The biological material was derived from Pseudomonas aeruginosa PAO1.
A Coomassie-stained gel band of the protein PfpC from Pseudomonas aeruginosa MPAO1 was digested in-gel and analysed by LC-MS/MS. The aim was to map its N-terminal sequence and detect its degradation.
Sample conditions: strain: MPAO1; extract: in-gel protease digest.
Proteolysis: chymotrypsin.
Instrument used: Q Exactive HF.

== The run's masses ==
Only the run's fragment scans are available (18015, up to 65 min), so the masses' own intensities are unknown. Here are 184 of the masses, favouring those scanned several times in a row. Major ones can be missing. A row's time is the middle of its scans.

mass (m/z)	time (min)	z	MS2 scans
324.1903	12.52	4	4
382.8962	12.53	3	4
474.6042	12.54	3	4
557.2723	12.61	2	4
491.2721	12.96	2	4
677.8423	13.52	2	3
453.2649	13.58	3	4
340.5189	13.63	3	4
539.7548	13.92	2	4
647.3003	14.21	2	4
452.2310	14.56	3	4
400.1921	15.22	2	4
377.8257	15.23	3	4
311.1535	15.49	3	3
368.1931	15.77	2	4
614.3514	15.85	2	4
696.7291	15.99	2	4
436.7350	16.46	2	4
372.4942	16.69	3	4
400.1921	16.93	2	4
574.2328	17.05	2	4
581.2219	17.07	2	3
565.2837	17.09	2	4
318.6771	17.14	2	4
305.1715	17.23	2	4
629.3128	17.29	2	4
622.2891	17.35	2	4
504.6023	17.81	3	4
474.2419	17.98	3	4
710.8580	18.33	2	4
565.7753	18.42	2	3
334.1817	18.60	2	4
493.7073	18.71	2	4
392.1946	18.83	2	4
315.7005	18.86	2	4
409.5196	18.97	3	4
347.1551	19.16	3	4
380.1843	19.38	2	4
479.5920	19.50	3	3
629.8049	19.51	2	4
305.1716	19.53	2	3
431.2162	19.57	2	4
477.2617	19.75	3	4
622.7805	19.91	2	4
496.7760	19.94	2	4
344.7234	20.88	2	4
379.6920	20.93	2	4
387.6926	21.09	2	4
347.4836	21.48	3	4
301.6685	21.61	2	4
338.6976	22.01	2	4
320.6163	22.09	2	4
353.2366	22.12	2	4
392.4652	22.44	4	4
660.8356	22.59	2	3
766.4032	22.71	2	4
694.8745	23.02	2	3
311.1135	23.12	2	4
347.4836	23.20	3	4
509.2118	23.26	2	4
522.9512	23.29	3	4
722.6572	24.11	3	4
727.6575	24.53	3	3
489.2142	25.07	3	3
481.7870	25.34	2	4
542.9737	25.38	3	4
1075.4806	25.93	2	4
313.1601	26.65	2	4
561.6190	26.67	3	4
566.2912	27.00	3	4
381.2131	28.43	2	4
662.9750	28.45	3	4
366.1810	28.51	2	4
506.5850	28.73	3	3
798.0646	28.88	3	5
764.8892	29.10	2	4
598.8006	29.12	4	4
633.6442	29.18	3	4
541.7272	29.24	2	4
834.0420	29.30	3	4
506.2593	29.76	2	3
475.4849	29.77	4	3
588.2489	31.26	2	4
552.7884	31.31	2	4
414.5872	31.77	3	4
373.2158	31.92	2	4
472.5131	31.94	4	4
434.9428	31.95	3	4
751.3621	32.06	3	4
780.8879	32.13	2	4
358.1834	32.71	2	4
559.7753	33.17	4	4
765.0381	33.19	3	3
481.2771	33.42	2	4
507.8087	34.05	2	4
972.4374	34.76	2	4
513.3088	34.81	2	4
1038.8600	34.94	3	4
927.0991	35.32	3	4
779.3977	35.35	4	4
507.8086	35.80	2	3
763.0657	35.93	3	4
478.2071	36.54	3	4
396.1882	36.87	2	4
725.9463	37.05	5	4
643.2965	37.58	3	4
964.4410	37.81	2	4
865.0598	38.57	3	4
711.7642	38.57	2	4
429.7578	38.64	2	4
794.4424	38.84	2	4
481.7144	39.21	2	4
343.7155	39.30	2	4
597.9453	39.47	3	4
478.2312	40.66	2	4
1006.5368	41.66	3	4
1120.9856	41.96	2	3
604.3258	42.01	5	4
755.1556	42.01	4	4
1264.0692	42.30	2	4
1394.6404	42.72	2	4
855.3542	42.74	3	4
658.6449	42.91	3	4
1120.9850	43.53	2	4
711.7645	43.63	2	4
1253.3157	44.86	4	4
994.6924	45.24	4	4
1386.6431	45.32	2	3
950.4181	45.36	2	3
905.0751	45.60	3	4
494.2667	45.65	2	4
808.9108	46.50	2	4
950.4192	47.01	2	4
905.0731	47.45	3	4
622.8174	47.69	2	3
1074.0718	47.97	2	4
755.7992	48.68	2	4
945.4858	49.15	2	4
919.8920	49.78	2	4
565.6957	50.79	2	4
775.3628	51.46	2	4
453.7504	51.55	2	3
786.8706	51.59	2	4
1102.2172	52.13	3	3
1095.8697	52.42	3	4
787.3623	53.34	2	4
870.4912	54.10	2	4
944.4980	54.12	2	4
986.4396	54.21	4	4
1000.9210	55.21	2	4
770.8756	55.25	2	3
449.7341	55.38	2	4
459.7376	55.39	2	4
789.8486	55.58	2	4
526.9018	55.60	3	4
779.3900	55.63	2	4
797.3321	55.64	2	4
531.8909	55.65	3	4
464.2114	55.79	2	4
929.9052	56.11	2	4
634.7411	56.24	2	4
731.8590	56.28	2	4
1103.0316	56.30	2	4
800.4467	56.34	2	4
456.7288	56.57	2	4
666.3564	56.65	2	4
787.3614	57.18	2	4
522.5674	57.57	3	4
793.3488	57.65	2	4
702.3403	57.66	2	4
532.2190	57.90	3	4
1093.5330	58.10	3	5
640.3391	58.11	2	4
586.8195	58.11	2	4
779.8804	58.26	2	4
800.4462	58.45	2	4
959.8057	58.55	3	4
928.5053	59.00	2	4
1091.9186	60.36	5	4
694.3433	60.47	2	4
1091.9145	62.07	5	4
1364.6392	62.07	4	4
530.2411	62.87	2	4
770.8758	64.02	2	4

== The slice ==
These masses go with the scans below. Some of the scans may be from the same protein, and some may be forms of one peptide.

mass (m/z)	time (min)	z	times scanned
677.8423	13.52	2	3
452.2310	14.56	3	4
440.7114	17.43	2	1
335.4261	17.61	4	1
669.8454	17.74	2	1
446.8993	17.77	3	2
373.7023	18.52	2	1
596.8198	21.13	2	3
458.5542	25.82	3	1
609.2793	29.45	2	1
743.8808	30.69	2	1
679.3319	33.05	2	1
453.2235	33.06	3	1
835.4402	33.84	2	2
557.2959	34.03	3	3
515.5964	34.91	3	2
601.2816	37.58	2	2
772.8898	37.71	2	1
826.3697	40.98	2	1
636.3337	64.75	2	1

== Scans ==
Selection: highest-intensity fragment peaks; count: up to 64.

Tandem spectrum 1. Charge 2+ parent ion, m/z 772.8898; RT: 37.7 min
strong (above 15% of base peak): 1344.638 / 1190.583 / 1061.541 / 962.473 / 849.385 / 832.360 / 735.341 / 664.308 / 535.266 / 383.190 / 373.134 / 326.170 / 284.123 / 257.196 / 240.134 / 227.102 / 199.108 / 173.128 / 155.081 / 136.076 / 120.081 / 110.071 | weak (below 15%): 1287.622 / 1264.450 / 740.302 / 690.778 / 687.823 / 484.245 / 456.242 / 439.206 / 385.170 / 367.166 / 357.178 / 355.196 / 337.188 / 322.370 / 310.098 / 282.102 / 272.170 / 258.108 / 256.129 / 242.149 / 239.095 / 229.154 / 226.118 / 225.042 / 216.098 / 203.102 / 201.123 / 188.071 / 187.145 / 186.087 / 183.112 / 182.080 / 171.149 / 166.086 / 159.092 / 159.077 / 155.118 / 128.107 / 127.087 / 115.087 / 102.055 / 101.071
Fragment assignments:
535.266	y5
664.308	y6
735.341	y7
849.385	y8
962.473	y9
1061.541	y10
1190.583	y11
1287.622	y12
1344.638	y13
201.123	b2
355.196	b4
484.245	b5
832.360	y8-NH3
183.112	b2-H2O
240.134	b3-H2O
337.188	b4-H2O
173.128	a2
456.242	a5
127.087	internal GP-CO
155.081	internal GP
159.077	internal TG
186.087	internal NA
199.108	internal PE-CO
227.102	internal PE
256.129	internal TGP
284.123	internal GPE
326.170	internal PEV
383.190	internal GPEV
385.170	internal TGPE
102.055	immonium E
Likeliest peptide: VTGPEVINAESRAAM (99%)

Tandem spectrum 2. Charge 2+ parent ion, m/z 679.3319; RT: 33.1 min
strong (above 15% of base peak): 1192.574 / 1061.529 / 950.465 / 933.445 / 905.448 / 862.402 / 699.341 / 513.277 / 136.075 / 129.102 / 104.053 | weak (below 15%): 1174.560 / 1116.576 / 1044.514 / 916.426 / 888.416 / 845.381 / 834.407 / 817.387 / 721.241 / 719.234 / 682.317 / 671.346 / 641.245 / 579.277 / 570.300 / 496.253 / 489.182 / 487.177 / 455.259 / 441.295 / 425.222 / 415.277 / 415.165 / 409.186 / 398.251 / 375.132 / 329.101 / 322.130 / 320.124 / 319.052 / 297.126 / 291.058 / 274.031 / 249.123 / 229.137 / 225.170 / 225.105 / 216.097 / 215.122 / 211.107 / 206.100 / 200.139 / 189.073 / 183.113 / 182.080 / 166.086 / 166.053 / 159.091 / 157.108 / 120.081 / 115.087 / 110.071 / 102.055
Fragment assignments:
166.086	y1
297.126	y2
425.222	y3
496.253	y4
845.381	y7
398.251	b3
513.277	b4
570.300	b5
699.341	b6
862.402	b7
933.445	b8
1061.529	b9
1192.574	b10
682.317	b6-NH3
916.426	b8-NH3
1044.514	b9-NH3
1174.560	b10-H2O
671.346	a6
834.407	a7
905.448	a8
200.139	internal AK
102.055	immonium E
104.053	immonium M
120.081	immonium F
136.075	immonium Y
Likeliest peptide: RIQDGEYAKMF (99%)

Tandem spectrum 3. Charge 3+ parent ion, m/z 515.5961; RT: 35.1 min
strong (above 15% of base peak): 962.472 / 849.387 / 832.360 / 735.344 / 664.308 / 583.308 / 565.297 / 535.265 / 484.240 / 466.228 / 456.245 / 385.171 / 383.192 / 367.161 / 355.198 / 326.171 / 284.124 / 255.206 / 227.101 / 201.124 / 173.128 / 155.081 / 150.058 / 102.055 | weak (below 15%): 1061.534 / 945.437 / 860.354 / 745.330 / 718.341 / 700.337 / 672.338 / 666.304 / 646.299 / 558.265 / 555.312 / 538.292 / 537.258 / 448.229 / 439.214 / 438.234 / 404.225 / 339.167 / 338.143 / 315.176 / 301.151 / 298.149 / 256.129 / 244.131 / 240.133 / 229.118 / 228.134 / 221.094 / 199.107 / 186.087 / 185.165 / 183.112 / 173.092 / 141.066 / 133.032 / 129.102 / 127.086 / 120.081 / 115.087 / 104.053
Same neutral mass as scan 1, at another charge, but 3 min earlier. The peaks in common include scan 1's b4, b5, y5, y6, y7, y8, y9 and y10.
Fragment assignments:
150.058	y1
221.094	y2
448.229	y4
535.265	y5
664.308	y6
735.344	y7
849.387	y8
962.472	y9
1061.534	y10
201.124	b2
355.198	b4
484.240	b5
583.308	b6
646.299	y6-H2O
832.360	y8-NH3
945.437	y9-NH3
183.112	b2-H2O
240.133	b3-H2O
466.228	b5-H2O
565.297	b6-H2O
173.128	a2
456.245	a5
555.312	a6
127.086	internal GP-CO
155.081	internal GP
186.087	internal NA
199.107	internal PE-CO
227.101	internal PE
228.134	internal IN
229.118	internal EV
256.129	internal TGP
284.124	internal GPE
315.176	internal SRA
326.171	internal PEV
383.192	internal GPEV
385.171	internal TGPE
102.055	immonium E
104.053	immonium M
Likeliest peptide: VTGPEVINAESRAAM (99%)

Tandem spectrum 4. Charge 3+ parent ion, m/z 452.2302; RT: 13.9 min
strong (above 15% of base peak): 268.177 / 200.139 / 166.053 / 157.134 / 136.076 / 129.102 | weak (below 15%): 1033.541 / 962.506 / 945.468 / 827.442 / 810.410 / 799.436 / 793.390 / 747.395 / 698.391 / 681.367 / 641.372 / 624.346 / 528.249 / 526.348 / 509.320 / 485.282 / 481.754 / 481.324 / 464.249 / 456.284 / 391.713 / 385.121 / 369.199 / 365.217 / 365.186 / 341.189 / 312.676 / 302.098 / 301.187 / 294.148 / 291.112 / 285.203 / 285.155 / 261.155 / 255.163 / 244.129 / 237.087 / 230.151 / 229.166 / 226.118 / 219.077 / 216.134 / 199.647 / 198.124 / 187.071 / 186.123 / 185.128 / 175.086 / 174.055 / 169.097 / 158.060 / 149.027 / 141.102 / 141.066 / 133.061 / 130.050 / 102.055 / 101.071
Fragment assignments:
166.053	y1
294.148	y2
365.186	y3
528.249	y4
285.203	b2
199.647	b3++
526.348	b4
641.372	b5
698.391	b6
827.442	b7
230.151	y2-CH4SO
301.187	y3-CH4SO
464.249	y4-CH4SO
268.177	b2-NH3
509.320	b4-NH3
255.163	b4-NH3++
624.346	b5-NH3
312.676	b5-NH3++
681.367	b6-NH3
341.189	b6-NH3++
810.410	b7-NH3
302.098	internal DGE
101.071	immonium Q
102.055	immonium E
136.076	immonium Y
Likeliest peptide: KRIQDGEYAKM(ox) (99%)

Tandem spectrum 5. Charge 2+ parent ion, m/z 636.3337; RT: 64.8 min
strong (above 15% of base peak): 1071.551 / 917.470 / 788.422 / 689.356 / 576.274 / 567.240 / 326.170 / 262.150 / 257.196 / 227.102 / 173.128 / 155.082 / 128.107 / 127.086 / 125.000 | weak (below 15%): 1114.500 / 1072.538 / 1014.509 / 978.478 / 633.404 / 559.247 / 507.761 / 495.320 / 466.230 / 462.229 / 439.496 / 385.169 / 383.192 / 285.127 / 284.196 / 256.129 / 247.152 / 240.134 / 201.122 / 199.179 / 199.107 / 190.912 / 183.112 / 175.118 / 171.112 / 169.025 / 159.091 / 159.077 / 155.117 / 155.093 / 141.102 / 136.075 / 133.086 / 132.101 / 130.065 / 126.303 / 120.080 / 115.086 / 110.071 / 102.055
Relative to scan 1, the neutral mass is about 273.11 Da lighter. Shared peaks include scan 1's b2. Moved by the same mass: scan 1's y5 to 262.150 (y2 here), y7 to 462.229 (y4 here), y8 to 576.274 (y5 here), y9 to 689.356 (y6 here), y10 to 788.422 (y7 here).
Fragment assignments:
175.118	y1
262.150	y2
462.229	y4
576.274	y5
689.356	y6
788.422	y7
917.470	y8
1014.509	y9
507.761	y9++
201.122	b2
559.247	y5-NH3
183.112	b2-H2O
240.134	b3-H2O
466.230	b5-H2O
173.128	a2
127.086	internal GP-CO
155.082	internal GP
159.077	internal TG
199.107	internal PE-CO
227.102	internal PE
256.129	internal TGP
326.170	internal PEV
383.192	internal GPEV
385.169	internal TGPE
102.055	immonium E
Likeliest peptide: VTGPEVINAESR (99%)

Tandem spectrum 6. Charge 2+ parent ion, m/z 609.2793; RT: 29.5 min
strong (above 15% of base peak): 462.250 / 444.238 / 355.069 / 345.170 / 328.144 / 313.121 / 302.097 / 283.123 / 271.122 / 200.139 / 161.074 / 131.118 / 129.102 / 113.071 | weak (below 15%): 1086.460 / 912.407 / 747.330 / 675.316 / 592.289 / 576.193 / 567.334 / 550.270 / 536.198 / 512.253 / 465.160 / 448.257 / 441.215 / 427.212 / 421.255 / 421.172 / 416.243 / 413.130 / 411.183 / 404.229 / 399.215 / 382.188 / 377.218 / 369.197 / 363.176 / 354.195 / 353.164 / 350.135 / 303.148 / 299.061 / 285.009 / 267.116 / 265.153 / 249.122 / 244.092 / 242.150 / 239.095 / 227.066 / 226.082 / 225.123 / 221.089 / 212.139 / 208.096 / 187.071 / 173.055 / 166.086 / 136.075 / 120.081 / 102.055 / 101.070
Fragment assignments:
166.086	y1
313.121	y2
441.215	y3
512.253	y4
675.316	y5
242.150	b2
249.122	y2-CH4SO
377.218	y3-CH4SO
448.257	y4-CH4SO
912.407	y8-CH4SO
1086.460	y9-H2O
225.123	b2-NH3
101.070	immonium Q
102.055	immonium E
120.081	immonium F
136.075	immonium Y
Likeliest peptide: IQDGEYAKM(ox)F (90%)

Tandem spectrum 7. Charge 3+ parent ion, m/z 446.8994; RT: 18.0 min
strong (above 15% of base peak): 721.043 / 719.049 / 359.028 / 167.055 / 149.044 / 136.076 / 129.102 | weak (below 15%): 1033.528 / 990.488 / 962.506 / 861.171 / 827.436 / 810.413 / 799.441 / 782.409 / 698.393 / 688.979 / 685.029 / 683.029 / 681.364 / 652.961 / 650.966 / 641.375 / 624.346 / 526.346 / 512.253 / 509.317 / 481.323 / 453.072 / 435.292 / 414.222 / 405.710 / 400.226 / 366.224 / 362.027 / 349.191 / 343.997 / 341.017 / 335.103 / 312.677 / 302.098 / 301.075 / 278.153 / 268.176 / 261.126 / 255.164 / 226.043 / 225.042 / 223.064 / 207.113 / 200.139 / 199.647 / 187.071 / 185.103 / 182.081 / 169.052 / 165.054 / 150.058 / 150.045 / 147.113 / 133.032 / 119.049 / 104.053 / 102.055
Relative to scan 4, the neutral mass is about 15.99 Da lighter. The peaks in common include that scan's b3++, b4, b5, b6 and b7. Moved by the same mass: scan 4's y1 to 150.058, y2 to 278.153, y3 to 349.191, y4 to 512.253.
Fragment assignments:
150.058	y1
278.153	y2
349.191	y3
512.253	y4
199.647	b3++
526.346	b4
641.375	b5
698.393	b6
827.436	b7
414.222	b7++
261.126	y2-NH3
268.176	b2-NH3
509.317	b4-NH3
255.164	b4-NH3++
624.346	b5-NH3
312.677	b5-NH3++
681.364	b6-NH3
810.413	b7-NH3
405.710	b7-NH3++
799.441	a7
302.098	internal DGE
102.055	immonium E
104.053	immonium M
136.076	immonium Y
Likeliest peptide: KRIQDGEYAKM (99%)

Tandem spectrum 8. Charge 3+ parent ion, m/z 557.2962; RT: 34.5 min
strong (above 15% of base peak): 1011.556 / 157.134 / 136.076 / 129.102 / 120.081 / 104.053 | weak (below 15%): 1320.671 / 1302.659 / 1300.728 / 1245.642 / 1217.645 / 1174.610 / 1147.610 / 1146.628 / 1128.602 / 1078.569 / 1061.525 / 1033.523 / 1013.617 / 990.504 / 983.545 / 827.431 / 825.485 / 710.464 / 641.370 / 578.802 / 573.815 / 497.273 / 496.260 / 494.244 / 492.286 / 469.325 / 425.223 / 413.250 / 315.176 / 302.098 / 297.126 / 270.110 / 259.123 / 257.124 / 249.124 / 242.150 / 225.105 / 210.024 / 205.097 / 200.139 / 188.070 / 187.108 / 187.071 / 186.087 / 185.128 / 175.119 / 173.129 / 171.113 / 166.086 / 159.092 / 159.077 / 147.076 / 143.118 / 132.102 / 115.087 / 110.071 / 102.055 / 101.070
Against scan 2, the neutral mass is about 312.22 Da heavier. The peaks in common include scan 2's y1, y2, y3 and y4. Shifted by that mass: that scan's b3 to 710.464 (b6 here), b4 to 825.485 (b7 here), b6 to 1011.556 (b9 here), b7 to 1174.610 (b10 here), b8 to 1245.642 (b11 here).
Fragment assignments:
166.086	y1
297.126	y2
425.223	y3
496.260	y4
185.128	b2
469.325	b4
710.464	b6
825.485	b7
413.250	b7++
1011.556	b9
1174.610	b10
1245.642	b11
497.273	b9-H2O++
578.802	b10-H2O++
157.134	a2
1146.628	a10
159.077	internal GE-CO
187.071	internal GE
200.139	internal AK
242.150	internal IQ
302.098	internal DGE
494.244	internal YAKM
101.070	immonium Q
102.055	immonium E
104.053	immonium M
120.081	immonium F
136.076	immonium Y
Likeliest peptide: ALKRIQDGEYAKMF (99%)

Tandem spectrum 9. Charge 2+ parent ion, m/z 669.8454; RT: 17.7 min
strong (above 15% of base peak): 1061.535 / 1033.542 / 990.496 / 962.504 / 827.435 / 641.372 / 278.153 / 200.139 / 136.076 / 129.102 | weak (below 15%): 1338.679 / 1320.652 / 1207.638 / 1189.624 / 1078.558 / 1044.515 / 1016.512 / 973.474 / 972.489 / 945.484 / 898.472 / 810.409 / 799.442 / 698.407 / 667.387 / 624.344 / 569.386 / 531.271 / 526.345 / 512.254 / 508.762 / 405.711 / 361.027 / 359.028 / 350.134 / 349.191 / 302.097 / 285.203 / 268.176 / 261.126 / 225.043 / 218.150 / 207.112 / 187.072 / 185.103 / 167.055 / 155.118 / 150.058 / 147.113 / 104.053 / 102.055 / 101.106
The same neutral mass as scan 7, at another charge and at about the same time. The peaks in common include scan 7's b4, b5, b7, y1, y2, y3 and y4.
Fragment assignments:
150.058	y1
278.153	y2
349.191	y3
512.254	y4
285.203	b2
526.345	b4
641.372	b5
827.435	b7
990.496	b8
1061.535	b9
531.271	b9++
1189.624	b10
261.126	y2-NH3
268.176	b2-NH3
624.344	b5-NH3
810.409	b7-NH3
405.711	b7-NH3++
972.489	b8-H2O
973.474	b8-NH3
1044.515	b9-NH3
101.106	a1
799.442	a7
962.504	a8
1033.542	a9
1338.679	prec
187.072	internal GE
200.139	internal AK
302.097	internal DGE
350.134	internal GEY
102.055	immonium E
104.053	immonium M
136.076	immonium Y
Likeliest peptide: KRIQDGEYAKM (99%)

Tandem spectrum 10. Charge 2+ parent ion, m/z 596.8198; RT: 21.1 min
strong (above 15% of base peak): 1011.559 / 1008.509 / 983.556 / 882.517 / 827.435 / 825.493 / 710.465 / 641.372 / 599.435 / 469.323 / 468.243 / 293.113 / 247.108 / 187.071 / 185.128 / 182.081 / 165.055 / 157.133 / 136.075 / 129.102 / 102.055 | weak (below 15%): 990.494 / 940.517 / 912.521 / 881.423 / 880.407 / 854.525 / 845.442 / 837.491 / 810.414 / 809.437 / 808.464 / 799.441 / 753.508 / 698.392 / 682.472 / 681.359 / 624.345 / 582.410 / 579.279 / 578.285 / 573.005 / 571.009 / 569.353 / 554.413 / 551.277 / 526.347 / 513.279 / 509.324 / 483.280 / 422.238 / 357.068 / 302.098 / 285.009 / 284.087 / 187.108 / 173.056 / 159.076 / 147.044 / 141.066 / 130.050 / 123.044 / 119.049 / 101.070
Compared with scan 8, the neutral mass is about 477.24 Da lighter. Recurring here: scan 8's b2, b4, b6, b7 and b9.
Fragment assignments:
182.081	y1
880.407	y7
1008.509	y8
185.128	b2
469.323	b4
582.410	b5
710.465	b6
825.493	b7
882.517	b8
1011.559	b9
293.113	y2-H2O
990.494	y8-H2O
808.464	b7-NH3
157.133	a2
554.413	a5
682.472	a6
854.525	a8
983.556	a9
159.076	internal GE-CO
173.056	internal DG
187.071	internal GE
284.087	internal DGE-H2O
302.098	internal DGE
513.279	internal RIQD
526.347	internal KRIQ
101.070	immonium Q
102.055	immonium E
136.075	immonium Y
Likeliest peptide: ALKRIQDGEY (99%)

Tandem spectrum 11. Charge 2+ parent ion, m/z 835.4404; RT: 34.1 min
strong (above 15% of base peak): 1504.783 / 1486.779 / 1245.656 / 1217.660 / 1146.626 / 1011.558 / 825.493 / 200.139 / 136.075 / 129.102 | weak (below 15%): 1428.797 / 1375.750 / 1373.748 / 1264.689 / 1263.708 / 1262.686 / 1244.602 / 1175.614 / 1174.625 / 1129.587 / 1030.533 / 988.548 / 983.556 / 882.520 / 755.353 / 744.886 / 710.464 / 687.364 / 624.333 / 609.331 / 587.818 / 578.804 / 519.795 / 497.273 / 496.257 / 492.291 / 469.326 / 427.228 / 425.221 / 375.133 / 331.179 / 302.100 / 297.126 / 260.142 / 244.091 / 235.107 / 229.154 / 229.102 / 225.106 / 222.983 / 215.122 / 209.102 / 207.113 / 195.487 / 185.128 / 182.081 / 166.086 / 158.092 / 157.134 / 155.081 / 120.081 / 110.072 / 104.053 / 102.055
The same neutral mass as scan 8, in a different charge state and at about the same time. Recurring here: that scan's b7, b9, b10, b11, y1, y2, y3 and y4.
Fragment assignments:
166.086	y1
297.126	y2
425.221	y3
496.257	y4
185.128	b2
469.326	b4
710.464	b6
825.493	b7
882.520	b8
1011.558	b9
1174.625	b10
587.818	b10++
1245.656	b11
1373.748	b12
1504.783	b13
497.273	b9-H2O++
578.804	b10-H2O++
1486.779	b13-H2O
157.134	a2
983.556	a9
1146.626	a10
1217.660	a11
200.139	internal AK
207.113	internal YA-CO
235.107	internal YA
244.091	internal QD
260.142	internal KM
302.100	internal DGE
331.179	internal AKM
102.055	immonium E
104.053	immonium M
120.081	immonium F
136.075	immonium Y
Likeliest peptide: ALKRIQDGEYAKMF (99%)

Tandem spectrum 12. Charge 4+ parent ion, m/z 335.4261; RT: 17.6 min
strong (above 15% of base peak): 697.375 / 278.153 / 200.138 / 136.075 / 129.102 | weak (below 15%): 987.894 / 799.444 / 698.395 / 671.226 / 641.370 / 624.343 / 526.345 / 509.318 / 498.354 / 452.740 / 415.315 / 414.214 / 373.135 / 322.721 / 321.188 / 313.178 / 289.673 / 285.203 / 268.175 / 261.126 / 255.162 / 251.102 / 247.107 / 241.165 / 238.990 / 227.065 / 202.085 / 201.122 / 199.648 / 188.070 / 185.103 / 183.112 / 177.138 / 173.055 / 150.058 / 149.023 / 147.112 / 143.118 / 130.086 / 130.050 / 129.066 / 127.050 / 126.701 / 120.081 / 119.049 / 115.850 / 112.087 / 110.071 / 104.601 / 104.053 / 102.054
Same neutral mass as scan 9, at another charge and at about the same time. Recurring here: that scan's b2, b4, b5, y1 and y2.
Fragment assignments:
150.058	y1
278.153	y2
285.203	b2
199.648	b3++
526.345	b4
641.370	b5
321.188	b5++
698.395	b6
261.126	y2-NH3
268.175	b2-NH3
509.318	b4-NH3
255.162	b4-NH3++
624.343	b5-NH3
498.354	a4
102.054	immonium E
104.053	immonium M
112.087	immonium R-NH3
136.075	immonium Y
Likeliest peptide: KRIQDGEYAKM (99%)

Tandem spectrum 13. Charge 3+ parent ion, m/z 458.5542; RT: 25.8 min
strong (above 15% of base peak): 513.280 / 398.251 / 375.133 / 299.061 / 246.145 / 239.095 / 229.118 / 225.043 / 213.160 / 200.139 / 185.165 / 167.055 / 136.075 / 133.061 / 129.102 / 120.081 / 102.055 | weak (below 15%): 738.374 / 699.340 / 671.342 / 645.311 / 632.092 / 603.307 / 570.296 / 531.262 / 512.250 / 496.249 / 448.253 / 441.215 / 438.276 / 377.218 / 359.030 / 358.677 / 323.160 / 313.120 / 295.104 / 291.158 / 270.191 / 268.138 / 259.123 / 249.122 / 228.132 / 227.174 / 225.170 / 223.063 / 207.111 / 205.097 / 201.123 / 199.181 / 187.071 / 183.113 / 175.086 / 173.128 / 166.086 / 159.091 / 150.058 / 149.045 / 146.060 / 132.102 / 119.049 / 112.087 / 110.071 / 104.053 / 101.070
Compared with scan 2, this peptide measures about 15.99 Da heavier. Recurring here: that scan's b3, b4, b5, b6 and y1. Shifted by that mass: that scan's y2 to 313.120, y3 to 441.215, y4 to 512.250.
Fragment assignments:
166.086	y1
313.120	y2
441.215	y3
512.250	y4
270.191	b2
398.251	b3
513.280	b4
570.296	b5
699.340	b6
249.122	y2-CH4SO
377.218	y3-CH4SO
448.253	y4-CH4SO
496.249	b4-NH3
671.342	a6
101.070	immonium Q
102.055	immonium E
104.053	immonium M
112.087	immonium R-NH3
120.081	immonium F
136.075	immonium Y
Likeliest peptide: RIQDGEYAKM(ox)F (99%)

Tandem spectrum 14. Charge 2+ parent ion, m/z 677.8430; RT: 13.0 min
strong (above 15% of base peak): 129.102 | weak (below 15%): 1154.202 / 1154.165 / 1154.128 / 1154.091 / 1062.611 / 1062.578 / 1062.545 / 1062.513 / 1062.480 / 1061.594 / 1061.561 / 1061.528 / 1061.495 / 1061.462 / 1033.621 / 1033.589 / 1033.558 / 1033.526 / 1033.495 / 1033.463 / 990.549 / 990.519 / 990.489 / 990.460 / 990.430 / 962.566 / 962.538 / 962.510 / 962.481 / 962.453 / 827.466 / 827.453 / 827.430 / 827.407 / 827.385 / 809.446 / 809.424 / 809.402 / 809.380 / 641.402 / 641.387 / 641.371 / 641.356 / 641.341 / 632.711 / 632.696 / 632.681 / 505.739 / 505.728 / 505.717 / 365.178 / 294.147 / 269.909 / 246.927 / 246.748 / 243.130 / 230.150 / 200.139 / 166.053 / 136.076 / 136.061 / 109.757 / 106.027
Same neutral mass as scan 4, at another charge. The peaks in common include scan 4's b5, b7, y1, y2 and y3.
Fragment assignments:
166.053	y1
294.147	y2
365.178	y3
641.371	b5
827.430	b7
990.489	b8
1061.528	b9
230.150	y2-CH4SO
809.424	b7-H2O
136.076	immonium Y
Likeliest peptide: KRIQDGEYAKM(ox) (98%)

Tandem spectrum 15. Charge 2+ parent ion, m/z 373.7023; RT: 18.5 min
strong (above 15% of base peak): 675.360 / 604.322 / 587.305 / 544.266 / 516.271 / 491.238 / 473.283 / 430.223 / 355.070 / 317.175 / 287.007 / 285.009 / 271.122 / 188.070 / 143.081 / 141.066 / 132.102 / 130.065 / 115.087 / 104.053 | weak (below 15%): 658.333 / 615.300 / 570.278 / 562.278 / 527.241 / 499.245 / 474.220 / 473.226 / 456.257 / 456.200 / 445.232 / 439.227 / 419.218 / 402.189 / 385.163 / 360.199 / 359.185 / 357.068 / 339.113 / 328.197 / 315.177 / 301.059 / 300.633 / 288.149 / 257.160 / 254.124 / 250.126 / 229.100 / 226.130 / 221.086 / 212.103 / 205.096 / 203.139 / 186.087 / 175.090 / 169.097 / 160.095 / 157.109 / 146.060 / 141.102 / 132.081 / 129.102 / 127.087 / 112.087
Fragment assignments:
132.102	y1
203.139	y2
473.283	y4
604.322	y5
675.360	y6
143.081	b2
430.223	b4
544.266	b5
615.300	b6
456.257	y4-NH3
658.333	y6-NH3
527.241	b5-NH3
115.087	a2
516.271	a5
587.305	a6
186.087	internal NA
288.149	internal MR
359.185	internal AMR
402.189	internal MRN
473.226	internal AMRN
104.053	immonium M
112.087	immonium R-NH3
Likeliest peptide: AAMRNAL (99%)

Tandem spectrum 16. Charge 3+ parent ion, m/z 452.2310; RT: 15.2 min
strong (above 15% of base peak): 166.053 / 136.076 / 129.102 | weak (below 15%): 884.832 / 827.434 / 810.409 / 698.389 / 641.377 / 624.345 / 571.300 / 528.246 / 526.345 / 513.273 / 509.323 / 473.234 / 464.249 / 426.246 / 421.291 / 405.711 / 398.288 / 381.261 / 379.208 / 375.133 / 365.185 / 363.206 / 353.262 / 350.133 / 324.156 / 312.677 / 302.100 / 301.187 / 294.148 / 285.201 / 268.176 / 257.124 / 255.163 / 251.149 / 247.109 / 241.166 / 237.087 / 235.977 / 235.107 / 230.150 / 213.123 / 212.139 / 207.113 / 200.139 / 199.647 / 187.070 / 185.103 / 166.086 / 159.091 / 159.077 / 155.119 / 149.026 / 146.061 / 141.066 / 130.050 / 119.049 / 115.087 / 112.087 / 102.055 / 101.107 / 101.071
The same neutral mass as scan 14, at another charge, but 2 min later. The peaks in common include scan 14's b5, b7, y1, y2 and y3.
Fragment assignments:
166.053	y1
294.148	y2
365.185	y3
528.246	y4
285.201	b2
398.288	b3
199.647	b3++
526.345	b4
641.377	b5
698.389	b6
827.434	b7
230.150	y2-CH4SO
301.187	y3-CH4SO
464.249	y4-CH4SO
268.176	b2-NH3
381.261	b3-NH3
509.323	b4-NH3
255.163	b4-NH3++
624.345	b5-NH3
312.677	b5-NH3++
810.409	b7-NH3
405.711	b7-NH3++
101.107	a1
302.100	internal DGE
350.133	internal GEY
101.071	immonium Q
102.055	immonium E
112.087	immonium R-NH3
136.076	immonium Y
Likeliest peptide: KRIQDGEYAKM(ox) (99%)

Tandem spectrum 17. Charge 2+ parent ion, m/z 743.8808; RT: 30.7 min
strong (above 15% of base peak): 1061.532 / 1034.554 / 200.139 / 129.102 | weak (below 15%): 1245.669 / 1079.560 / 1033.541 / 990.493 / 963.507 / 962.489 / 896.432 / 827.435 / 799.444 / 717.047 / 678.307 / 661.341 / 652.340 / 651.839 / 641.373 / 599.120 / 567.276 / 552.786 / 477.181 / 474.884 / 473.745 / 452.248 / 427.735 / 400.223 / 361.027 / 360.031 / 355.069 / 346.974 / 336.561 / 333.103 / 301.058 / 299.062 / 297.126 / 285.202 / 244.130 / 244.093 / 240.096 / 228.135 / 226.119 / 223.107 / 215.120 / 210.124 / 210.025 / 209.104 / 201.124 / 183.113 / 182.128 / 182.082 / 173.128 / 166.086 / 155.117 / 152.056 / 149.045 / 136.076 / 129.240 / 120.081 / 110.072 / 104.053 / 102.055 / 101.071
Fragment assignments:
166.086	y1
297.126	y2
285.202	b2
641.373	b5
827.435	b7
990.493	b8
1061.532	b9
651.839	b11-H2O++
799.444	a7
1033.541	a9
101.071	immonium Q
102.055	immonium E
104.053	immonium M
120.081	immonium F
136.076	immonium Y
652.340	b11-H2O++ iso1
Likeliest peptide: KRIQDGEYAKMF picked at isotope +1 (99%)

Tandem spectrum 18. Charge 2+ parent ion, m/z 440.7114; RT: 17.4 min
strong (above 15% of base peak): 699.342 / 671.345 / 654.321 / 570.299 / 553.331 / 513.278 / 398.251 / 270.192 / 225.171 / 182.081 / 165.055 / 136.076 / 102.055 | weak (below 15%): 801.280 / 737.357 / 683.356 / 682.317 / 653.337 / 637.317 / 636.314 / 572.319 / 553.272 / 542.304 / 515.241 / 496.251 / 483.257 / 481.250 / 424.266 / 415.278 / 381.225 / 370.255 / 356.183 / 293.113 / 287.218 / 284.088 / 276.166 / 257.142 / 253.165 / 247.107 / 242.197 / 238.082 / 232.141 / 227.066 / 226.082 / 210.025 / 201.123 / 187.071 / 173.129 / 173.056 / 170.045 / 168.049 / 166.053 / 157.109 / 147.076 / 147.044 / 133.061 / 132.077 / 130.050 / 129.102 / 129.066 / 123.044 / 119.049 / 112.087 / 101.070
Relative to scan 10, the neutral mass is about 312.22 Da lighter. Recurring here: scan 10's y1. Moved by the same mass: scan 10's b5 to 270.192 (b2 here), b6 to 398.251 (b3 here), b7 to 513.278 (b4 here), b8 to 570.299 (b5 here), b9 to 699.342 (b6 here).
Fragment assignments:
182.081	y1
270.192	b2
398.251	b3
513.278	b4
257.142	b4++
570.299	b5
699.342	b6
293.113	y2-H2O
253.165	b2-NH3
381.225	b3-NH3
496.251	b4-NH3
553.272	b5-NH3
682.317	b6-NH3
242.197	a2
370.255	a3
542.304	a5
671.345	a6
173.056	internal DG
187.071	internal GE
101.070	immonium Q
102.055	immonium E
112.087	immonium R-NH3
136.076	immonium Y
Likeliest peptide: RIQDGEY (99%)

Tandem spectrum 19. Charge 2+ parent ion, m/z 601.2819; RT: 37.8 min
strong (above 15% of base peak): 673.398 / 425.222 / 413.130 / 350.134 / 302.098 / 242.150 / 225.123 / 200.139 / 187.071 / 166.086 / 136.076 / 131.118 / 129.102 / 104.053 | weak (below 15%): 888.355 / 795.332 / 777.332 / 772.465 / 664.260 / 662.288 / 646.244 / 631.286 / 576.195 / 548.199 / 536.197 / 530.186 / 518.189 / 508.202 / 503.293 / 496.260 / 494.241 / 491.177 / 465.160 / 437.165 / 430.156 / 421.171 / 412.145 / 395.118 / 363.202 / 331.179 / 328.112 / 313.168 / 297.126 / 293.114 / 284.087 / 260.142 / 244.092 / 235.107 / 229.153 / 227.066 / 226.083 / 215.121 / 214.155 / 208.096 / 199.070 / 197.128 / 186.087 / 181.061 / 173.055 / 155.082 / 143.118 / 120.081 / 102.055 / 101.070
Compared with scan 6, the neutral mass is about 15.99 Da lighter. The peaks in common include that scan's b2 and y1. Moved by the same mass: that scan's y2 to 297.126, y3 to 425.222, y4 to 496.260.
Fragment assignments:
166.086	y1
297.126	y2
425.222	y3
496.260	y4
242.150	b2
225.123	b2-NH3
214.155	a2
284.087	internal DGE-H2O
302.098	internal DGE
331.179	internal AKM
350.134	internal GEY
363.202	internal YAK
421.171	internal GEYA
430.156	internal QDGE
465.160	internal DGEY
494.241	internal YAKM
101.070	immonium Q
102.055	immonium E
104.053	immonium M
120.081	immonium F
136.076	immonium Y
Likeliest peptide: IQDGEYAKMF (99%)

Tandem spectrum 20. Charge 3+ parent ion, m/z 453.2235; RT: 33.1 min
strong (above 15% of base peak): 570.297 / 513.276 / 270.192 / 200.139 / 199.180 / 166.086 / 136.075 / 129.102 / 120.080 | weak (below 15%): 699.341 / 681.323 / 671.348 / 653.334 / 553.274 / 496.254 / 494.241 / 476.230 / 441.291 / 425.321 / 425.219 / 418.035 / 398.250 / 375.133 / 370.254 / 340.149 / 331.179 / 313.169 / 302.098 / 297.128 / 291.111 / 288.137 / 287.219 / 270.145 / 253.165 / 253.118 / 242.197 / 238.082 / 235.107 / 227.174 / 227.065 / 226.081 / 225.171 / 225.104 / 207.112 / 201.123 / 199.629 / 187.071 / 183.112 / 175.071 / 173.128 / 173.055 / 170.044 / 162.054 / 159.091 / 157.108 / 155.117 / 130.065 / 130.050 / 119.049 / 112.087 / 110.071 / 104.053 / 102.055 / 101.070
The same neutral mass as scan 2, in a different charge state and at about the same time. Recurring here: scan 2's b3, b4, b5, b6, y1, y2, y3 and y4.
Fragment assignments:
166.086	y1
297.128	y2
425.219	y3
496.254	y4
270.192	b2
398.250	b3
199.629	b3++
513.276	b4
570.297	b5
699.341	b6
253.165	b2-NH3
553.274	b5-NH3
681.323	b6-H2O
242.197	a2
370.254	a3
671.348	a6
173.055	internal DG
187.071	internal GE
200.139	internal AK
207.112	internal YA-CO
235.107	internal YA
302.098	internal DGE
331.179	internal AKM
494.241	internal YAKM
101.070	immonium Q
102.055	immonium E
104.053	immonium M
112.087	immonium R-NH3
120.080	immonium F
136.075	immonium Y
Likeliest peptide: RIQDGEYAKMF (99%)

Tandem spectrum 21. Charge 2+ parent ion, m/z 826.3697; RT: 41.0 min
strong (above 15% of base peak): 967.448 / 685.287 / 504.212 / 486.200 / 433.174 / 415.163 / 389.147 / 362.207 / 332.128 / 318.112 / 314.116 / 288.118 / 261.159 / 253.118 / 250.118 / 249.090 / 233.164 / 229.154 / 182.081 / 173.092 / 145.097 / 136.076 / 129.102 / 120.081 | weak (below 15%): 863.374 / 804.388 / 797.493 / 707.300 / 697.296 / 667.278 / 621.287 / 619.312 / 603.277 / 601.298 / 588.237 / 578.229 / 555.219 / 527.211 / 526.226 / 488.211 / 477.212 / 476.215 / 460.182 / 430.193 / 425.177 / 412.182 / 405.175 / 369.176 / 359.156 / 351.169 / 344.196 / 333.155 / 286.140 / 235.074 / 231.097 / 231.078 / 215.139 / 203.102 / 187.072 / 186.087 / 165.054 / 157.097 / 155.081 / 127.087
Fragment assignments:
182.081	y1
253.118	y2
588.237	y5
685.287	y6
261.159	b2
362.207	b3
619.312	b6
804.388	b8
967.448	b9
621.287	y6-CH4SO
667.278	y6-H2O
344.196	b3-H2O
601.298	b6-H2O
233.164	a2
288.118	internal TEG
314.116	internal PSM(ox)-H2O
332.128	internal PSM(ox)
359.156	internal TEGA
433.174	internal PSM(ox)T
504.212	internal PSM(ox)TA
120.081	immonium F
136.076	immonium Y
Likeliest peptide: FITEGAANYPSM(ox)TAY (98%)

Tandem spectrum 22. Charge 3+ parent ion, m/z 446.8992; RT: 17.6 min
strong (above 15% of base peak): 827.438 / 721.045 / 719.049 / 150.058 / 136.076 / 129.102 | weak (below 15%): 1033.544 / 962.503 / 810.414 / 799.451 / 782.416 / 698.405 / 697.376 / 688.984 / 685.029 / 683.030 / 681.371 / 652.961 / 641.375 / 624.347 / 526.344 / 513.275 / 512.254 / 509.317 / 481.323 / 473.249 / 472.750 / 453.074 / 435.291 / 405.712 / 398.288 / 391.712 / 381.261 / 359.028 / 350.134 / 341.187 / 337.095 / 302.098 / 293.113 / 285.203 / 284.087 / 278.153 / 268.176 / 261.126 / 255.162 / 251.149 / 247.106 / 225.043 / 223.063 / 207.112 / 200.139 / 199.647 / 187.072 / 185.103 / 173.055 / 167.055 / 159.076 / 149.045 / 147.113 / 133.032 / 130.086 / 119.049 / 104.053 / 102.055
The same neutral mass as scan 9, at another charge and at about the same time. The peaks in common include that scan's b2, b4, b5, b7, y1, y2 and y4.
Fragment assignments:
150.058	y1
278.153	y2
512.254	y4
285.203	b2
398.288	b3
199.647	b3++
526.344	b4
641.375	b5
827.438	b7
261.126	y2-NH3
268.176	b2-NH3
381.261	b3-NH3
509.317	b4-NH3
255.162	b4-NH3++
624.347	b5-NH3
681.371	b6-NH3
341.187	b6-NH3++
810.414	b7-NH3
405.712	b7-NH3++
284.087	internal DGE-H2O
302.098	internal DGE
350.134	internal GEY
513.275	internal RIQD
102.055	immonium E
104.053	immonium M
136.076	immonium Y
Likeliest peptide: KRIQDGEYAKM (99%)

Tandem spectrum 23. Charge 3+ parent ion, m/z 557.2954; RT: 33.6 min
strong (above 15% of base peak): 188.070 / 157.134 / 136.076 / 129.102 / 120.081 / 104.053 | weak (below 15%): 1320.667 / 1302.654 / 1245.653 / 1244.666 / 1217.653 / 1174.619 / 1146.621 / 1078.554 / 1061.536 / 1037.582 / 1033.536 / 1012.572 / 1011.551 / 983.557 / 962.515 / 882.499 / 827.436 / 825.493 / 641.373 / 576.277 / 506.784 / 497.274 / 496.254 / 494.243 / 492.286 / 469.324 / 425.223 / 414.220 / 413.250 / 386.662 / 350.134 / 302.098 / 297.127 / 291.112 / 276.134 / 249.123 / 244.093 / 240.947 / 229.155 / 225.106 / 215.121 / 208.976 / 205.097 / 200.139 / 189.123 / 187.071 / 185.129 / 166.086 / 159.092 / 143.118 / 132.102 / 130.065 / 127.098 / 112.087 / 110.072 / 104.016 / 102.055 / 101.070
Same neutral mass as scan 11, at another charge and at about the same time. The peaks in common include scan 11's b7, b9, b10, b11, y1, y2, y3 and y4.
Fragment assignments:
166.086	y1
297.127	y2
425.223	y3
496.254	y4
185.129	b2
469.324	b4
825.493	b7
413.250	b7++
1011.551	b9
1174.619	b10
1245.653	b11
497.274	b9-H2O++
157.134	a2
983.557	a9
1146.621	a10
302.098	internal DGE
350.134	internal GEY
494.243	internal YAKM
101.070	immonium Q
102.055	immonium E
104.053	immonium M
112.087	immonium R-NH3
120.081	immonium F
136.076	immonium Y
Likeliest peptide: ALKRIQDGEYAKMF (99%)

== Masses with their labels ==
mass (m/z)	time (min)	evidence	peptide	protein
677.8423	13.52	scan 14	KRIQDGEYAKM(ox)	ilvC
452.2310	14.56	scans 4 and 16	KRIQDGEYAKM(ox)	ilvC
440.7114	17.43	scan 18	RIQDGEY	ilvC
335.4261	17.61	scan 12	KRIQDGEYAKM	ilvC
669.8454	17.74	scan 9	KRIQDGEYAKM	ilvC
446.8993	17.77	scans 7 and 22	KRIQDGEYAKM	ilvC
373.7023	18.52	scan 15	AAMRNAL	ilvC
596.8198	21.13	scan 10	ALKRIQDGEY	ilvC
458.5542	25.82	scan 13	RIQDGEYAKM(ox)F	ilvC
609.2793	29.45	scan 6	IQDGEYAKM(ox)F	ilvC
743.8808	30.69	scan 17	KRIQDGEYAKMF picked at isotope +1	ilvC
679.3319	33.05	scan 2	RIQDGEYAKMF	ilvC
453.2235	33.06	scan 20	RIQDGEYAKMF	ilvC
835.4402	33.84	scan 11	ALKRIQDGEYAKMF	ilvC
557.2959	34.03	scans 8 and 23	ALKRIQDGEYAKMF	ilvC
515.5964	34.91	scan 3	VTGPEVINAESRAAM	ilvC
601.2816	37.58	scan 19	IQDGEYAKMF	ilvC
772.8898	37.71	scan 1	VTGPEVINAESRAAM	ilvC
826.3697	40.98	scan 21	FITEGAANYPSM(ox)TAY	ilvC
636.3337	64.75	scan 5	VTGPEVINAESR	ilvC

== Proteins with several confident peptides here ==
- Scans 1, 2, 3, 4, 5, 6, 7, 8, 9, 10, 11, 12, 13, 14, 15, 16, 17, 18, 19, 20, 21, 22 and 23: 11 peptides of Ketol-acid reductoisomerase (NADP(+)) (ilvC, Q9HVA2). These scans cover residues 260-304 of its 338 residues.